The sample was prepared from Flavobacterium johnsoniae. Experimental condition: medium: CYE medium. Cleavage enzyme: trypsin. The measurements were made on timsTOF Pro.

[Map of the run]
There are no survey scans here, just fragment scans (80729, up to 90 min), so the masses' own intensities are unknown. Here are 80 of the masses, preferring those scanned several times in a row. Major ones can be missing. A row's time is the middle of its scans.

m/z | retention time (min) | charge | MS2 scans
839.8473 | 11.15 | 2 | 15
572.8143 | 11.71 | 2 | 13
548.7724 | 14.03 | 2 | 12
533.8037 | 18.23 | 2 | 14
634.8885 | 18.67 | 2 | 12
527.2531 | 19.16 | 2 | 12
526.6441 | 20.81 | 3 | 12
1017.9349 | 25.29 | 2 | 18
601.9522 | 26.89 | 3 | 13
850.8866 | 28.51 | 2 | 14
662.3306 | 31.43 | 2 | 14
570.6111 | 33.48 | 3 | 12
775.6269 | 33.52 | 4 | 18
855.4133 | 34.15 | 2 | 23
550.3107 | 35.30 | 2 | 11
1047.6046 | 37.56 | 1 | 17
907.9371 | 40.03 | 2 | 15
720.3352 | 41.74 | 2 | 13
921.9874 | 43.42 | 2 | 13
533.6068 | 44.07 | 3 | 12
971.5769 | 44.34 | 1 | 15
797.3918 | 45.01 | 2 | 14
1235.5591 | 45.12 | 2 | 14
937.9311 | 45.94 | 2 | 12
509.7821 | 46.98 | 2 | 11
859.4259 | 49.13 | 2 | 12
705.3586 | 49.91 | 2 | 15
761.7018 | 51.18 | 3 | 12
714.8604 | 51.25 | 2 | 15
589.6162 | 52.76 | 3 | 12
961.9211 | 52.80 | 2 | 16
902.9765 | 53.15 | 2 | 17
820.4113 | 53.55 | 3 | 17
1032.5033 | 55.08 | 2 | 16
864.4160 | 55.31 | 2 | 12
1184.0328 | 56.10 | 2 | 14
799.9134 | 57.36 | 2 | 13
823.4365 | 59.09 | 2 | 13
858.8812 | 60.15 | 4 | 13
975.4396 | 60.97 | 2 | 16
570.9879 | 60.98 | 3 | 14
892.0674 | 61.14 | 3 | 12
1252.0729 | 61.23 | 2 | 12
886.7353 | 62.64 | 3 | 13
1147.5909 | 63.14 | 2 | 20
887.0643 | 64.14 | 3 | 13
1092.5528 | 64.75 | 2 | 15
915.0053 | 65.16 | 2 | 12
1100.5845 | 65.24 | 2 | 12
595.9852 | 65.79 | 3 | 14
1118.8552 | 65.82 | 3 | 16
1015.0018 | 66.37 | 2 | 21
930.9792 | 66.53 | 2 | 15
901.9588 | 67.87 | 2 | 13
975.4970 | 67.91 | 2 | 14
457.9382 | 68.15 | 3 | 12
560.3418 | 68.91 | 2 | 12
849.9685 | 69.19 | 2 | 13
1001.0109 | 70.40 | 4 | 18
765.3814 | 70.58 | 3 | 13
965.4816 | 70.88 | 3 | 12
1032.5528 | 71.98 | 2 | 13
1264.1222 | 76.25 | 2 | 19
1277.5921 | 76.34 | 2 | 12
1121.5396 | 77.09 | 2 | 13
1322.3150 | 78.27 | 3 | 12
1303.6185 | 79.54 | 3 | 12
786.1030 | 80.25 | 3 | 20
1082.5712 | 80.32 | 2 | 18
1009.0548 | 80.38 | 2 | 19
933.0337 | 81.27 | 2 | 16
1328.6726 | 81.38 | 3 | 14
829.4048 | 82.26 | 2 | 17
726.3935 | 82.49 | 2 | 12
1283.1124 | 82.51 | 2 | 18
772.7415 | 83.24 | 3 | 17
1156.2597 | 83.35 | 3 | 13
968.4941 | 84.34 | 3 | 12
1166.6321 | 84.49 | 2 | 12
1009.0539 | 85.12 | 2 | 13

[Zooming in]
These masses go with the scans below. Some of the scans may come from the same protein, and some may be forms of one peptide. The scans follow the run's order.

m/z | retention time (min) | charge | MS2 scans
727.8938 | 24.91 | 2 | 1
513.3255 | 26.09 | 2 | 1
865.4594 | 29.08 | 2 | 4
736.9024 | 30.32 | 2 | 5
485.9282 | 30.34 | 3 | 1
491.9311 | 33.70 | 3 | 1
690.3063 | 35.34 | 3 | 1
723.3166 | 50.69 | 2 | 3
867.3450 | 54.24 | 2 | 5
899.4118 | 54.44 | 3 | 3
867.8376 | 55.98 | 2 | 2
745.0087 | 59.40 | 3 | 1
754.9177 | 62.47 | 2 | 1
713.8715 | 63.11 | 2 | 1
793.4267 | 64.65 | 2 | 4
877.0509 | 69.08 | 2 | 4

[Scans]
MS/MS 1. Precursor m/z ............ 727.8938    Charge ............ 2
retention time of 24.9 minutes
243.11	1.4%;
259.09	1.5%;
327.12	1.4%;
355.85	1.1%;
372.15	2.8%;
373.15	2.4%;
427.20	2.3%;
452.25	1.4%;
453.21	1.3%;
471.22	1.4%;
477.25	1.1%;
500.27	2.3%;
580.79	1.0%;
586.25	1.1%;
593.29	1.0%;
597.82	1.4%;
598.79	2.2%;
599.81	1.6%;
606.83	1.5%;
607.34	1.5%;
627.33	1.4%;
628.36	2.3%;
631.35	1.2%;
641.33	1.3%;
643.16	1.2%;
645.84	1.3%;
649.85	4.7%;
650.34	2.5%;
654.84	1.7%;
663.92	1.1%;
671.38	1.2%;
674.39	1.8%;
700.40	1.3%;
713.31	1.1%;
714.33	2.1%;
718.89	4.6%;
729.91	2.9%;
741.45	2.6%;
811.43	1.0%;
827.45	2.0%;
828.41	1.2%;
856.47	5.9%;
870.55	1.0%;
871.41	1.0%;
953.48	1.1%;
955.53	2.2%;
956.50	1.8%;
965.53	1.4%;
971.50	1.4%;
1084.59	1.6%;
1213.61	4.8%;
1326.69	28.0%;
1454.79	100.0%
Leading candidate: unassigned

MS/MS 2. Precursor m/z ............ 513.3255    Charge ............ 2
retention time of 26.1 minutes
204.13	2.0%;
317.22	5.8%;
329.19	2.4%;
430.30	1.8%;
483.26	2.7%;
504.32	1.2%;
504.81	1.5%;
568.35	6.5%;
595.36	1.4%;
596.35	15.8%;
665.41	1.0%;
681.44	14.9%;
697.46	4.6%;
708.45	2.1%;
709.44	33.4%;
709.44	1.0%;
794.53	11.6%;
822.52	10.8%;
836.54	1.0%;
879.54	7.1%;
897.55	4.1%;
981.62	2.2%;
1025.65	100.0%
Leading candidate: TARPGIIIGK
Certainty: confident, 99%
Close rivals: -
Source protein: Small ribosomal subunit protein uS3 (rpsC, A5FMZ4)
Matched peaks:
  204.13 y2+
  317.22 y3+
  430.30 y4+
  697.46 y7+
  329.19 b3+
  483.26 b5+
  596.35 b6+
  709.44 b7+
  822.52 b8+
  879.54 b9+
  836.54 y8-NH3+
  568.35 a6+
  681.44 a7+
  794.53 a8+
  504.32 precursor-H2O++
  504.81 precursor-NH3++
  1025.65 precursor+

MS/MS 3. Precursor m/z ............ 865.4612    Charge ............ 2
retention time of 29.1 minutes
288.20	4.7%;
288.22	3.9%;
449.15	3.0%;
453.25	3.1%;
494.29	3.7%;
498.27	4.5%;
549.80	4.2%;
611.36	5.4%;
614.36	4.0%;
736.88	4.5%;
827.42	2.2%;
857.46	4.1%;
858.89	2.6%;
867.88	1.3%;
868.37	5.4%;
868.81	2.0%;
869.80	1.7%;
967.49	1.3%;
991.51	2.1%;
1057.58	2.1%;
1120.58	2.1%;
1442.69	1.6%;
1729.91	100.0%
Leading candidate: LQQQIESGVSEKDIR
Certainty: probable, 90%
Close rivals: -
Source protein: Uncharacterized conserved protein YbbC, DUF1343 family (SAMN05444388_102378, A0A1M5J472)
Matched peaks:
  498.27 b4+
  611.36 b5+
  827.42 b7+
  1442.69 b13+
  1729.91 precursor+

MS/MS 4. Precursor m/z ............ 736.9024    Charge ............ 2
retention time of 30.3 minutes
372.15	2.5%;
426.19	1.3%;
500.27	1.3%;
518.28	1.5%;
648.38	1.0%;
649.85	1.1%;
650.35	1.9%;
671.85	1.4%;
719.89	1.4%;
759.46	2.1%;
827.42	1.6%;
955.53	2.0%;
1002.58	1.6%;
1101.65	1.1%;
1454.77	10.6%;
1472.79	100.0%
Leading candidate: GGQEVDKLKEELK
Certainty: probable, 90%
Close rivals: -
Source protein: Small ribosomal subunit protein uS3 (rpsC, A5FMZ4)
Matched peaks:
  518.28 y4+
  759.46 y6+
  1002.58 y8+
  1101.65 y9+
  372.15 b4+
  827.42 b8+
  955.53 b9+
  500.27 y4-H2O+
  1472.79 precursor+

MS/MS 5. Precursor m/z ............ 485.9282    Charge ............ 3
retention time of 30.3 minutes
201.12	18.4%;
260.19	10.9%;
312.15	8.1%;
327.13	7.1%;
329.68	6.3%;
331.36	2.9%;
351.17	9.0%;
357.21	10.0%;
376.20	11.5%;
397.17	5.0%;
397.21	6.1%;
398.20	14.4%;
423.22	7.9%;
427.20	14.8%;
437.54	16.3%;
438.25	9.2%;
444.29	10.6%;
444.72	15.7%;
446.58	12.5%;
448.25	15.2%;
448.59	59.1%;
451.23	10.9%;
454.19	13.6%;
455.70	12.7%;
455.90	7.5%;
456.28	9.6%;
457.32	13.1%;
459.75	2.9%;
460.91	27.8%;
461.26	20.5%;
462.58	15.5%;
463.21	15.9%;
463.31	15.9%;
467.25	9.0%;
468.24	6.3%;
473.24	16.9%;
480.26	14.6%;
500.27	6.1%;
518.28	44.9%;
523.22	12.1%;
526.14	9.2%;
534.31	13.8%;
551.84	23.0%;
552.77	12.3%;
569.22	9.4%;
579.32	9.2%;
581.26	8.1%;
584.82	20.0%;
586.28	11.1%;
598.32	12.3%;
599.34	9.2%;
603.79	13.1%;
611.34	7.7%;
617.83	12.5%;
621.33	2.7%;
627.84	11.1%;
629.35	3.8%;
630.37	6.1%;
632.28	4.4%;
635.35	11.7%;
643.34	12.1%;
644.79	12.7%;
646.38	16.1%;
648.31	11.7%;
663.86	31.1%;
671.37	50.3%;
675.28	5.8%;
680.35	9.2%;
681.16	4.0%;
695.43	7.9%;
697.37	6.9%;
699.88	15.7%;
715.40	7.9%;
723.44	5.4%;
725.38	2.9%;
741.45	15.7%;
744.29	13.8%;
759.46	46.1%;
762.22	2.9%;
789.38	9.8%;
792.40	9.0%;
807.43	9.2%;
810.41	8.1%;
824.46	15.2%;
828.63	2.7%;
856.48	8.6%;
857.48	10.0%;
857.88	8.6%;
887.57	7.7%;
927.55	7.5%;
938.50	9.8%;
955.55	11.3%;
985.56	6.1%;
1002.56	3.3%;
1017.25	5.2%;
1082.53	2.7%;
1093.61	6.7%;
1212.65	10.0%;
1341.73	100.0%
Relative to scan 4, this peptide measures about 17.03 Da lighter. Recurring here: that scan's y4+ and y6+. Moved by the same mass: scan 4's b8+ to 810.41, b9+ to 938.50.
Leading candidate: GGQ[Ammonia-loss]EVDKLKEELK
Certainty: likely, 70%
Close rivals: something unlisted [unlikely, 30%]
Source protein: Small ribosomal subunit protein uS3 (rpsC, A5FMZ4), if the peptide is right
Matched peaks:
  260.19 y2+
  518.28 y4+
  646.38 y5+
  759.46 y6+
  887.57 y7+
  444.29 y7++
  1341.73 y11+
  671.37 y11++
  699.88 y12++
  454.19 b5+
  569.22 b6+
  810.41 b8+
  938.50 b9+
  500.27 y4-H2O+
  629.35 y5-NH3+
  741.45 y6-H2O+
  985.56 y8-NH3+
  792.40 b8-H2O+
  480.26 precursor-NH3+++
  357.21 internal DKL

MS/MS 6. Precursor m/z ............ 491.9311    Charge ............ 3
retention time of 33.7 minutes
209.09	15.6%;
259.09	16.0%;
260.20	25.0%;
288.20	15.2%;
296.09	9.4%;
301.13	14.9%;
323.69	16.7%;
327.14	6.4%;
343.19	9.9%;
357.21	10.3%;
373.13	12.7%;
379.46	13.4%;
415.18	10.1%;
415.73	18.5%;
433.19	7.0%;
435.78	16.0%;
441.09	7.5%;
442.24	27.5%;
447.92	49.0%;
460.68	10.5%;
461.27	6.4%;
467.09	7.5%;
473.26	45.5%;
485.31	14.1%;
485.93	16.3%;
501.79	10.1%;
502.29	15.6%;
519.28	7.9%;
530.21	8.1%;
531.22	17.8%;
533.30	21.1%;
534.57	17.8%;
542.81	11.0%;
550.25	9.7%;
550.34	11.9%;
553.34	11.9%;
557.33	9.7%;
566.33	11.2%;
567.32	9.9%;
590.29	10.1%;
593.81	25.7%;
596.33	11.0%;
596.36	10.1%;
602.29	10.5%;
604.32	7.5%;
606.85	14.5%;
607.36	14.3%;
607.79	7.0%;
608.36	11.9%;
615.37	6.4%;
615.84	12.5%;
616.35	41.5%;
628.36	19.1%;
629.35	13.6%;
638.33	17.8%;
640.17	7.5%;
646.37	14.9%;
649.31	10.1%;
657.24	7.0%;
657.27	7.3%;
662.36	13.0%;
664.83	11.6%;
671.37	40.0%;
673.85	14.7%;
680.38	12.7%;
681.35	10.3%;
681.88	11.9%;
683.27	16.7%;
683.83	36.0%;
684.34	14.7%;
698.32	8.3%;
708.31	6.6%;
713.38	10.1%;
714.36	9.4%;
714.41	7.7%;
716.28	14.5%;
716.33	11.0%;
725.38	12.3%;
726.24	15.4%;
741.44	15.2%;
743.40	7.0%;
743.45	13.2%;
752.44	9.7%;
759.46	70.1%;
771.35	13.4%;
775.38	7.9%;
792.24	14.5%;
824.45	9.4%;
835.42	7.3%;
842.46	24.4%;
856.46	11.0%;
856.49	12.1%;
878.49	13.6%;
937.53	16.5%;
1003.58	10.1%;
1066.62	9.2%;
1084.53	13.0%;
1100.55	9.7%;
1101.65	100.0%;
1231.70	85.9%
Relative to scan 4, the neutral mass is about 0.98 Da heavier. Shared peaks include that scan's y6+ and y9+. Shifted by that mass: that scan's b4+ to 373.13.
Leading candidate: GGQ[Deamidated]EVDKLKEELK
Certainty: confident, 98%
Close rivals: -
Source protein: Small ribosomal subunit protein uS3 (rpsC, A5FMZ4)
Matched peaks:
  260.20 y2+
  646.37 y5+
  323.69 y5++
  759.46 y6+
  501.79 y8++
  1101.65 y9+
  615.84 y10++
  680.38 y11++
  373.13 b4+
  607.79 b11++
  628.36 y5-H2O+
  629.35 y5-NH3+
  741.44 y6-H2O+
  435.78 y7-NH3++
  542.81 y9-NH3++
  606.85 y10-H2O++
  671.37 y11-H2O++
  485.93 precursor-H2O+++
  343.19 internal VDK
  357.21 internal DKL

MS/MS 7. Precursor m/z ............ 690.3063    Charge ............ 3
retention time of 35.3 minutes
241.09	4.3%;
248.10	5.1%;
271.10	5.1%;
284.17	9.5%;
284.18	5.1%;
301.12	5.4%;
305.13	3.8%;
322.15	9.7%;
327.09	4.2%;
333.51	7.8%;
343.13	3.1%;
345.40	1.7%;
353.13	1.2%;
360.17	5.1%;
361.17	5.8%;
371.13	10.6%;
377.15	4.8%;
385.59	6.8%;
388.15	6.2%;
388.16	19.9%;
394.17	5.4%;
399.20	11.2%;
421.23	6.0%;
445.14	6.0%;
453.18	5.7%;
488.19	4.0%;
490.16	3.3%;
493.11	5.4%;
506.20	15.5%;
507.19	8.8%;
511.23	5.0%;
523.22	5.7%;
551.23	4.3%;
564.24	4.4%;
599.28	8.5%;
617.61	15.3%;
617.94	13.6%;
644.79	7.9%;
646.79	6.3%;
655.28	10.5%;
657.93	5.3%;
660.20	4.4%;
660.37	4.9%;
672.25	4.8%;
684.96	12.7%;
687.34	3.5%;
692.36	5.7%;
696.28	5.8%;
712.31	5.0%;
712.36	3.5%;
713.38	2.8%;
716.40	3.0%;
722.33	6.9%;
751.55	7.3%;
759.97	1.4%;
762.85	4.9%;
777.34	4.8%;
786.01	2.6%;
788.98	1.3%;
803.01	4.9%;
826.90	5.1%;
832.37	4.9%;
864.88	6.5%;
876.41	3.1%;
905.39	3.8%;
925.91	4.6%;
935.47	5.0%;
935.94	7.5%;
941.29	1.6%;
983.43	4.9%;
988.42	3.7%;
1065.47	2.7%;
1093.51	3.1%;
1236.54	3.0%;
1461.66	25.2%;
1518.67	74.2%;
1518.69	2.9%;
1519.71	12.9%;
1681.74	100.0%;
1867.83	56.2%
Leading candidate: SNWYGGNDYGDKLAEDHK
Certainty: probable, 85%
Close rivals: something unlisted [unlikely, 15%]
Source protein: Small ribosomal subunit protein uS3 (rpsC, A5FMZ4)
Matched peaks:
  284.17 y2+
  399.20 y3+
  599.28 y5+
  712.36 y6+
  1461.66 y13+
  1518.69 y14+
  1681.74 y15+
  1867.83 y16+
  388.16 b3+
  551.23 b4+
  722.33 y13-H2O++
  832.37 y15-H2O++
  925.91 y16-NH3++
  371.13 b3-NH3+
  360.17 a3+

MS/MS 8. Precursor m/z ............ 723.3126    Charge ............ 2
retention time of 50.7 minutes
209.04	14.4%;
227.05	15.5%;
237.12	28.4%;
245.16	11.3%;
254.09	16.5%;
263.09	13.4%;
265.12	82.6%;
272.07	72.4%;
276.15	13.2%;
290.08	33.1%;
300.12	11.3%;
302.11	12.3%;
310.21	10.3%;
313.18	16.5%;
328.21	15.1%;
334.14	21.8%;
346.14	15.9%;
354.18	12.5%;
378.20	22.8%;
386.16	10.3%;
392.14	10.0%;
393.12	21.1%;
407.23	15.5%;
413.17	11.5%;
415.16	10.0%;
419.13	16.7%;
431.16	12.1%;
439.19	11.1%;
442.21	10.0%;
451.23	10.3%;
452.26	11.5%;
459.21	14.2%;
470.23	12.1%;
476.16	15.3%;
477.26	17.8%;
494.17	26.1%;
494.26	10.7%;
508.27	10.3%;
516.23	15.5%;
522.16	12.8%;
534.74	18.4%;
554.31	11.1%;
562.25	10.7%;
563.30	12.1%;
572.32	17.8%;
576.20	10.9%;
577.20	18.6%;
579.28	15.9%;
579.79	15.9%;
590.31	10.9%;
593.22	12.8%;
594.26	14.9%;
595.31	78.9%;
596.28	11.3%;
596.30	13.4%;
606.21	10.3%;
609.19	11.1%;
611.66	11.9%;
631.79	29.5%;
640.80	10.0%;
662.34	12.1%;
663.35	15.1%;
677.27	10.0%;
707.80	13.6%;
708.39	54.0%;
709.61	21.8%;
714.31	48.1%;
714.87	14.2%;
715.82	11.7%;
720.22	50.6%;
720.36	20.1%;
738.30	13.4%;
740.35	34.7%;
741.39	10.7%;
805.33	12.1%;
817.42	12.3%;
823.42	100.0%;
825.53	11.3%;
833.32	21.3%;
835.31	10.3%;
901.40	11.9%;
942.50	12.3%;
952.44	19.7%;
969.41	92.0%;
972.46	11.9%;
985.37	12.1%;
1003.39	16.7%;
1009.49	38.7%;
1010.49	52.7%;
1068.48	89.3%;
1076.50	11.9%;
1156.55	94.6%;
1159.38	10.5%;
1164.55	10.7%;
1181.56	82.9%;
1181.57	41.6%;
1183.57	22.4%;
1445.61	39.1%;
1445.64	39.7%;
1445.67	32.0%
Leading candidate: EC[Carbamidomethyl]FGEDLTSYPK
Certainty: confident, 99%
Close rivals: -
Source protein: Uncharacterized conserved protein YbbC, DUF1343 family (SAMN05444388_102378, A0A1M5J472)
Matched peaks:
  407.23 y3+
  494.26 y4+
  595.31 y5+
  708.39 y6+
  823.42 y7+
  952.44 y8+
  1009.49 y9+
  1156.55 y10+
  290.08 b2+
  494.17 b4+
  272.07 b2-H2O+
  419.13 b3-H2O+
  476.16 b4-H2O+
  720.22 b6-H2O+
  833.32 b7-H2O+
  714.31 precursor-H2O++
  334.14 internal FGE
  459.21 internal EDLT

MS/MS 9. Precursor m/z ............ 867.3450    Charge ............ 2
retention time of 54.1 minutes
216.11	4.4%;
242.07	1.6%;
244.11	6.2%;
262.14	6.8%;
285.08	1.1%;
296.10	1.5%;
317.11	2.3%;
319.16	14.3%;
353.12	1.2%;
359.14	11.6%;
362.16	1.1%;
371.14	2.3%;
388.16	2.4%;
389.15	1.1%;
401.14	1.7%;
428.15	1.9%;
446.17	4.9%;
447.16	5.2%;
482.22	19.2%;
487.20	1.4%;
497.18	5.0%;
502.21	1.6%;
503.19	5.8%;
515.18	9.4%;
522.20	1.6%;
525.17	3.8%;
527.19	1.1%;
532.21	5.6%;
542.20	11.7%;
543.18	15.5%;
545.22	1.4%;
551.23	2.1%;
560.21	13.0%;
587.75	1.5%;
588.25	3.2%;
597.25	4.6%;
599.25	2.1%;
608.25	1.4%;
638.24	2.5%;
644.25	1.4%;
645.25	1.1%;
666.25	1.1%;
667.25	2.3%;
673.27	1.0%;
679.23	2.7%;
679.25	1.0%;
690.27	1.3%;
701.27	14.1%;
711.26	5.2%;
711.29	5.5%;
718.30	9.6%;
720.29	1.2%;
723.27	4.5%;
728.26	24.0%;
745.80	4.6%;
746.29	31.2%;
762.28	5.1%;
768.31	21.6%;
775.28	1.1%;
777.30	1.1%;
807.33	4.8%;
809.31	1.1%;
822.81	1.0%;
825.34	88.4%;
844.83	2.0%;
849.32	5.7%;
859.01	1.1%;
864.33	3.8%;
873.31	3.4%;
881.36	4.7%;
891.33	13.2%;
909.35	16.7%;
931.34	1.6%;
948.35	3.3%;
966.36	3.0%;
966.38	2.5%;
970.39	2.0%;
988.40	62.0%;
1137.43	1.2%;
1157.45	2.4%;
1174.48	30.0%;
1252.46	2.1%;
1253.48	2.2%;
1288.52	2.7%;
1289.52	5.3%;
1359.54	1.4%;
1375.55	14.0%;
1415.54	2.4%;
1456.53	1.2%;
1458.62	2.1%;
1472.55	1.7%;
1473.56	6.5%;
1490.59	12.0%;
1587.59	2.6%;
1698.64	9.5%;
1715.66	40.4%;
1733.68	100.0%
Leading candidate: GWDSNWYGGNDYGDK
Certainty: confident, 99%
Close rivals: -
Source protein: Small ribosomal subunit protein uS3 (rpsC, A5FMZ4)
Matched peaks:
  262.14 y2+
  319.16 y3+
  482.22 y4+
  597.25 y5+
  711.29 y6+
  768.31 y7+
  825.34 y8+
  988.40 y9+
  1174.48 y10+
  587.75 y10++
  1288.52 y11+
  1375.55 y12+
  1490.59 y13+
  745.80 y13++
  244.11 b2+
  359.14 b3+
  446.17 b4+
  560.21 b5+
  746.29 b6+
  909.35 b7+
  966.38 b8+
  1137.43 b10+
  1252.46 b11+
  1415.54 b12+
  1472.55 b13+
  1587.59 b14+
  807.33 y8-H2O+
  970.39 y9-H2O+
  1157.45 y10-NH3+
  1473.56 y13-NH3+
  428.15 b4-H2O+
  542.20 b5-H2O+
  543.18 b5-NH3+
  891.33 b7-H2O+
  948.35 b8-H2O+
  216.11 a2+
  718.30 a6+
  881.36 a7+
  1733.68 precursor+
  317.11 internal DSN
  371.14 internal WDS-H2O
  389.15 internal WDS
  503.19 internal WDSN
  551.23 internal SNWY

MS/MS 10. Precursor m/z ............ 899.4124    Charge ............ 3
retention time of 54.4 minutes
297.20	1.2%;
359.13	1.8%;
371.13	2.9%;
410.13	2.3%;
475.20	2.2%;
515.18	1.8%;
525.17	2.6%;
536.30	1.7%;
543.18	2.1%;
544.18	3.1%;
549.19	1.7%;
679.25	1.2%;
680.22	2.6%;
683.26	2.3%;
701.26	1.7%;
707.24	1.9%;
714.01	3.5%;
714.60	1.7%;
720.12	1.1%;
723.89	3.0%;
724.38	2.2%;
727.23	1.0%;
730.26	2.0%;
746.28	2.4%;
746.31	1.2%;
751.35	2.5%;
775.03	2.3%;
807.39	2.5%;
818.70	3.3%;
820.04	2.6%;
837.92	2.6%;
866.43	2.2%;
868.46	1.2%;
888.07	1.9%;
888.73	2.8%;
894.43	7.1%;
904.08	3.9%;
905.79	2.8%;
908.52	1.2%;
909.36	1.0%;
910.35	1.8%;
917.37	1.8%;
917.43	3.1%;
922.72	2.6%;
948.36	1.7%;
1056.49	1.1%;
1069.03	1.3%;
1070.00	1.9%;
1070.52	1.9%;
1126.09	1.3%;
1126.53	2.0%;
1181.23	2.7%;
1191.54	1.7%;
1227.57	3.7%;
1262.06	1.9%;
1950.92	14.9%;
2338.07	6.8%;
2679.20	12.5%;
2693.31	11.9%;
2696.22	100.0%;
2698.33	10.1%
Compared with scan 9, this peptide measures about 962.54 Da heavier. Shared peaks include scan 9's b3+, b6+ and b7+. Moved by the same mass: scan 9's y9+ to 1950.92 (y17+ here), y12+ to 2338.07 (y20+ here).
Leading candidate: GWDSNWYGGNDYGDKLAEDHKIR
Certainty: possible, 60%
Close rivals: something unlisted [possible, 40%]
Source protein: Small ribosomal subunit protein uS3 (rpsC, A5FMZ4), if the peptide is right
Matched peaks:
  868.46 y7+
  894.43 y16++
  1950.92 y17+
  2338.07 y20+
  359.13 b3+
  746.28 b6+
  909.36 b7+
  543.18 b5-NH3+
  948.36 b8-H2O+
  2696.22 precursor+

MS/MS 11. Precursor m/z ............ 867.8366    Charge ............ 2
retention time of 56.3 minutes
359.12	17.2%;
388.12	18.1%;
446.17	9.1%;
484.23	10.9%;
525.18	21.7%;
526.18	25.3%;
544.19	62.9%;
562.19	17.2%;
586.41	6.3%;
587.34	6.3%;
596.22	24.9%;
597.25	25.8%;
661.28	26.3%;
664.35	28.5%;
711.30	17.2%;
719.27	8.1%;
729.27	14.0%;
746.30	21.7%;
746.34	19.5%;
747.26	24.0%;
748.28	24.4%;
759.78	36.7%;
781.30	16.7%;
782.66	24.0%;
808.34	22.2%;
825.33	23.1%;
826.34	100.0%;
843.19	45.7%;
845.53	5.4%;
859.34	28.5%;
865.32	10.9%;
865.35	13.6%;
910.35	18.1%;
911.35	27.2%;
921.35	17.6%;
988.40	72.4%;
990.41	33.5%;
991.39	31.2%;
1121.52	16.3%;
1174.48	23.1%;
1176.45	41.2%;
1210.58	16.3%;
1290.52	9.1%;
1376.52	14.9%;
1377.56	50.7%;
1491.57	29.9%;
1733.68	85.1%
Relative to scan 9, this peptide measures about 0.98 Da heavier. The peaks in common include scan 9's b4+, y5+, y6+, y8+, y9+ and y10+. Shifted by that mass, divided by the ion's charge: scan 9's b6+ to 747.26, b7+ to 910.35, y12+ to 1376.52, y13+ to 1491.57, y13++ to 746.30.
Leading candidate: GWDSN[Deamidated]WYGGNDYGDK
Certainty: confident, 99%
Close rivals: -
Source protein: Small ribosomal subunit protein uS3 (rpsC, A5FMZ4)
Matched peaks:
  597.25 y5+
  711.30 y6+
  825.33 y8+
  988.40 y9+
  1174.48 y10+
  1376.52 y12+
  1491.57 y13+
  746.30 y13++
  446.17 b4+
  747.26 b6+
  910.35 b7+
  729.27 b6-H2O+
  859.34 precursor-NH3++

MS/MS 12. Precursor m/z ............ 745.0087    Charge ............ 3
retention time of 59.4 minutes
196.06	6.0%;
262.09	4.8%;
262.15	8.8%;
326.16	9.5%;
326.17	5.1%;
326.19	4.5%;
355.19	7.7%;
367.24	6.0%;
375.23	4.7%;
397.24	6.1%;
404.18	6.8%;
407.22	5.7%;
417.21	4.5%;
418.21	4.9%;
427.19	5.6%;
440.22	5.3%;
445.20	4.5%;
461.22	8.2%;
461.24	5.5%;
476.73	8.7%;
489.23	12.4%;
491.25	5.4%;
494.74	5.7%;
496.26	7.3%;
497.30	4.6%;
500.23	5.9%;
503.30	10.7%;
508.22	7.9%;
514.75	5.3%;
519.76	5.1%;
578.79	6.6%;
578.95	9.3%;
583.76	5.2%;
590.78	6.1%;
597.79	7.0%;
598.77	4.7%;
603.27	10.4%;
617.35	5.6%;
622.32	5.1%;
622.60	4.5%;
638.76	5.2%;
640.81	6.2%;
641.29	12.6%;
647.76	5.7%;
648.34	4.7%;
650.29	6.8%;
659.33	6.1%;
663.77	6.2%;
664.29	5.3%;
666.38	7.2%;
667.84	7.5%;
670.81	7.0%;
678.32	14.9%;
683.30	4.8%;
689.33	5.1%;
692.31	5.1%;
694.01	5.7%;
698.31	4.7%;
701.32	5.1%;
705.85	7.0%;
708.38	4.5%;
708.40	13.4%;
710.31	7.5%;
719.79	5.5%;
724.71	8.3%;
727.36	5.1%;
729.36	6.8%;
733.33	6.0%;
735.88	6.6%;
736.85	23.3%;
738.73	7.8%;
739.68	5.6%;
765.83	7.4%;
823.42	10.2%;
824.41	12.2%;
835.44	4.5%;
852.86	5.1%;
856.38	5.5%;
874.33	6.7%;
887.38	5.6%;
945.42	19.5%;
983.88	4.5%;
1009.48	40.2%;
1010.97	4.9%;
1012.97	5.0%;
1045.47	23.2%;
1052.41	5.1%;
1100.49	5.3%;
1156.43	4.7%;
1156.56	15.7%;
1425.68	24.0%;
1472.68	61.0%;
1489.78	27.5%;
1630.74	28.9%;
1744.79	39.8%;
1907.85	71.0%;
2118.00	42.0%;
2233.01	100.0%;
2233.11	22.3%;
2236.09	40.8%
Against scan 8, the neutral mass is about 787.39 Da heavier. The peaks in common include scan 8's y3+, y6+, y7+, y9+ and y10+.
Leading candidate: DPLYNGKEC[Carbamidomethyl]FGEDLTSYPK
Certainty: confident, 99%
Close rivals: -
Source protein: Uncharacterized conserved protein YbbC, DUF1343 family (SAMN05444388_102378, A0A1M5J472)
Matched peaks:
  407.22 y3+
  708.40 y6+
  823.42 y7+
  476.73 y8++
  1009.48 y9+
  1156.56 y10+
  578.79 y10++
  1630.74 y14+
  1744.79 y15+
  1907.85 y16+
  1010.97 y17++
  2118.00 y18+
  326.17 b3+
  489.23 b4+
  603.27 b5+
  641.29 b11++
  650.29 y11-NH3++
  945.42 y16-H2O++
  461.24 a4+
  2233.01 precursor+

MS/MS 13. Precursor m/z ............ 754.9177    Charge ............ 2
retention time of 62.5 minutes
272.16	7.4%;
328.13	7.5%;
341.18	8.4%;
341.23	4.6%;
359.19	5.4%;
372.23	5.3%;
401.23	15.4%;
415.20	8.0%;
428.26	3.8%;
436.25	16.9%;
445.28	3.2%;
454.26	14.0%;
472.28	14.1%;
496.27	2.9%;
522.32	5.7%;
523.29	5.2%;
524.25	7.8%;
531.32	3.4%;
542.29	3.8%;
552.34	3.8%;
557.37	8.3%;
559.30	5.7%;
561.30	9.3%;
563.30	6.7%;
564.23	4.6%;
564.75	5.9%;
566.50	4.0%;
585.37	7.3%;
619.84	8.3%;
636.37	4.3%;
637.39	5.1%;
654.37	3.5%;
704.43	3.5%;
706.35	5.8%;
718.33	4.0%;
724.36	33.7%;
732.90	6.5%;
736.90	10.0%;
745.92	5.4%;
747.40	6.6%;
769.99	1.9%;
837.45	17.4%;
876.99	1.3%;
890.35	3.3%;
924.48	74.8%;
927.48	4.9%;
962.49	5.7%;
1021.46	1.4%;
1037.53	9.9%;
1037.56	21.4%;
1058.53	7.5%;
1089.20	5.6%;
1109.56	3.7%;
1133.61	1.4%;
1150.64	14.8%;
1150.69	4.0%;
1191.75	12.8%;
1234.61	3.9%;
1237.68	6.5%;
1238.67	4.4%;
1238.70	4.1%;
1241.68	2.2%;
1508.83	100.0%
Leading candidate: TGLSIISLYGDNKK
Certainty: confident, 99%
Close rivals: -
Source protein: Uncharacterized conserved protein YbbC, DUF1343 family (SAMN05444388_102378, A0A1M5J472)
Matched peaks:
  561.30 y5+
  724.36 y6+
  837.45 y7+
  924.48 y8+
  1037.56 y9+
  1150.64 y10+
  1237.68 y11+
  272.16 b3+
  359.19 b4+
  472.28 b5+
  585.37 b6+
  372.23 y3-NH3+
  706.35 y6-H2O+
  1133.61 y10-NH3+
  341.18 b4-H2O+
  454.26 b5-H2O+
  654.37 b7-H2O+
  745.92 precursor-H2O++
  1508.83 precursor+

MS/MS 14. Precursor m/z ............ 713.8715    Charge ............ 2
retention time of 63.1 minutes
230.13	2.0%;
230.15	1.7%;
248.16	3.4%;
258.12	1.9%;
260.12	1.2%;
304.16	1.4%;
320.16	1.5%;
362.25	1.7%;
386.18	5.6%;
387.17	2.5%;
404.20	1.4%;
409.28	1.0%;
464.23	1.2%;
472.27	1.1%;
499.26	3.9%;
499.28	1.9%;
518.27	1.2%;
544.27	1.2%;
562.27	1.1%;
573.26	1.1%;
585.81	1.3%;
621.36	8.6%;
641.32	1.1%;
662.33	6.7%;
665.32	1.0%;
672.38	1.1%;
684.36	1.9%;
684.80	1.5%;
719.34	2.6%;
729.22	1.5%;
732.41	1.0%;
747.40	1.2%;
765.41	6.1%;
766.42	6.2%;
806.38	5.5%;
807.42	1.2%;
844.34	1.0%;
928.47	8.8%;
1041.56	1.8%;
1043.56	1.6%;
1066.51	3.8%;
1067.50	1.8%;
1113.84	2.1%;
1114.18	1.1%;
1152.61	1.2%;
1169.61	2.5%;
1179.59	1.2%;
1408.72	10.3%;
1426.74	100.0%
Leading candidate: not identified

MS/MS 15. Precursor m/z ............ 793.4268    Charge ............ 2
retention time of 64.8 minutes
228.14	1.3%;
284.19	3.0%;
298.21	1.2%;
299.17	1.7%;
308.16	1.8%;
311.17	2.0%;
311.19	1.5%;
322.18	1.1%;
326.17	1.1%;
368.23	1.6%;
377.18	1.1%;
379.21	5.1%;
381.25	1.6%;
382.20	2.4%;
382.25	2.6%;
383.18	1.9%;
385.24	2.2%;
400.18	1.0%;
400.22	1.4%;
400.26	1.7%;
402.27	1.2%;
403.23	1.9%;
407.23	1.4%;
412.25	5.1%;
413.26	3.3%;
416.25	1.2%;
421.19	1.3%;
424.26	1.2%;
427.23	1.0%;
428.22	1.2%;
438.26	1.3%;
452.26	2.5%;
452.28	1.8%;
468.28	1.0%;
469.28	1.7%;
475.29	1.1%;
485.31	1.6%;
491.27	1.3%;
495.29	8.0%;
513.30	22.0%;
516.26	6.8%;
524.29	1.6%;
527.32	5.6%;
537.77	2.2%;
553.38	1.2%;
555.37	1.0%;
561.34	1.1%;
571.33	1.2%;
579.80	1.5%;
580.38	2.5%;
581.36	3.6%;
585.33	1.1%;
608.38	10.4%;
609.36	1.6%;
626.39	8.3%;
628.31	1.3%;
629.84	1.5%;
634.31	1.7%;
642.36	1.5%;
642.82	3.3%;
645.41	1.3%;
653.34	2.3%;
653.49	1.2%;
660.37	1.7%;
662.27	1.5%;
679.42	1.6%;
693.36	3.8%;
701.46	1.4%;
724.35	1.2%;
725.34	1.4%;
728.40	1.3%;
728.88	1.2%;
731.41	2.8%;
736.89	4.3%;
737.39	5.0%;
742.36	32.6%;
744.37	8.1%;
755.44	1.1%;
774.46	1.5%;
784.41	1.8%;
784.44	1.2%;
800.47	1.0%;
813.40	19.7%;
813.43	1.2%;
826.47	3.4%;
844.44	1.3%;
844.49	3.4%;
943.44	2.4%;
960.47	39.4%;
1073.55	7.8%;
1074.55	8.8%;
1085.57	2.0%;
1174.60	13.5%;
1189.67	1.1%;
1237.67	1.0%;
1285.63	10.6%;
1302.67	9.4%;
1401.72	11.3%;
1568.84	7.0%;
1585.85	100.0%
Leading candidate: IAVQTIFAPEHGFR
Certainty: confident, 99%
Close rivals: -
Source protein: Uncharacterized conserved protein YbbC, DUF1343 family (SAMN05444388_102378, A0A1M5J472)
Matched peaks:
  322.18 y2+
  379.21 y3+
  516.26 y4+
  742.36 y6+
  813.40 y7+
  960.47 y8+
  1073.55 y9+
  1174.60 y10+
  1302.67 y11+
  1401.72 y12+
  736.89 y13++
  284.19 b3+
  412.25 b4+
  513.30 b5+
  626.39 b6+
  844.49 b8+
  724.35 y6-H2O+
  725.34 y6-NH3+
  943.44 y8-NH3+
  1285.63 y11-NH3+
  642.82 y11-H2O++
  495.29 b5-H2O+
  608.38 b6-H2O+
  609.36 b6-NH3+
  755.44 b7-H2O+
  826.47 b8-H2O+
  485.31 a5+
  784.41 precursor-H2O++
  1585.85 precursor+
  299.17 internal AVQ
  737.39 y13++ 13C
  1074.55 y9+ 13C

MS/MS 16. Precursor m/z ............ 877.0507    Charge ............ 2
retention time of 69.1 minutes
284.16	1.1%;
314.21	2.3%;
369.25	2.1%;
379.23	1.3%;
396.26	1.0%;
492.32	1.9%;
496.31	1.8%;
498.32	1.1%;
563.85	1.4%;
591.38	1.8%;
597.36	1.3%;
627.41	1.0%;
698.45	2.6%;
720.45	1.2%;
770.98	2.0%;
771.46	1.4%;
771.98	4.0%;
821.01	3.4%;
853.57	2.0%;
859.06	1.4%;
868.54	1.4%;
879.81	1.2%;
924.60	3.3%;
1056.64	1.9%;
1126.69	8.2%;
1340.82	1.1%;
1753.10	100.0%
Leading candidate: LVTVTITTARPGIIIGK
Certainty: probable, 90%
Close rivals: -
Source protein: Small ribosomal subunit protein uS3 (rpsC, A5FMZ4)
Matched peaks:
  853.57 y8+
  924.60 y9+
  1126.69 y11+
  563.85 y11++
  1340.82 y13+
  720.45 y14++
  770.98 y15++
  314.21 b3+
  627.41 b6+
  1056.64 b10+
  496.31 b5-H2O+
  868.54 precursor-NH3++
  1753.10 precursor+

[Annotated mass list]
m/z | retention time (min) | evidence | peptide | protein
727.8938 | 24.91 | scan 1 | unknown | -
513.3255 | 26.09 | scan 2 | TARPGIIIGK | rpsC
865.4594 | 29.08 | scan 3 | LQQQIESGVSEKDIR | Uncharacterized conserved protein YbbC, DUF1343 family (A0A1M5J472)
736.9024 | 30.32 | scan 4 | GGQEVDKLKEELK | rpsC
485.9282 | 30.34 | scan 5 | GGQ[Ammonia-loss]EVDKLKEELK (uncertain) | rpsC, if the peptide is right
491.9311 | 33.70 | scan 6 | GGQ[Deamidated]EVDKLKEELK | rpsC
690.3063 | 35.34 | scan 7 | SNWYGGNDYGDKLAEDHK | rpsC
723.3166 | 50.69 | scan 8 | EC[Carbamidomethyl]FGEDLTSYPK | Uncharacterized conserved protein YbbC, DUF1343 family (A0A1M5J472)
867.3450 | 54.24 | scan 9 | GWDSNWYGGNDYGDK | rpsC
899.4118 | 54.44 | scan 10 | GWDSNWYGGNDYGDKLAEDHKIR (uncertain) | rpsC, if the peptide is right
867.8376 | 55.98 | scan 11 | GWDSN[Deamidated]WYGGNDYGDK | rpsC
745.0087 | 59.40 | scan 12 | DPLYNGKEC[Carbamidomethyl]FGEDLTSYPK | Uncharacterized conserved protein YbbC, DUF1343 family (A0A1M5J472)
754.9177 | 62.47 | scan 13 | TGLSIISLYGDNKK | Uncharacterized conserved protein YbbC, DUF1343 family (A0A1M5J472)
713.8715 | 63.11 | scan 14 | unknown | -
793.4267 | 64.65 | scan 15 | IAVQTIFAPEHGFR | Uncharacterized conserved protein YbbC, DUF1343 family (A0A1M5J472)
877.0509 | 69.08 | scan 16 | LVTVTITTARPGIIIGK | rpsC

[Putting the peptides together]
- Scans 2, 4, 6, 7, 9, 11 and 16: 5 peptides of Small ribosomal subunit protein uS3 (rpsC, A5FMZ4). These scans cover residues 17-37 and 62-91 of its 252 residues. Scans 5 and 10 may belong here too.
- Scans 3, 8, 12, 13 and 15: 5 peptides of Uncharacterized conserved protein YbbC, DUF1343 family (SAMN05444388_102378, A0A1M5J472). These scans cover residues 85-98, 115-128, 311-329 and 365-379 of its 399 residues.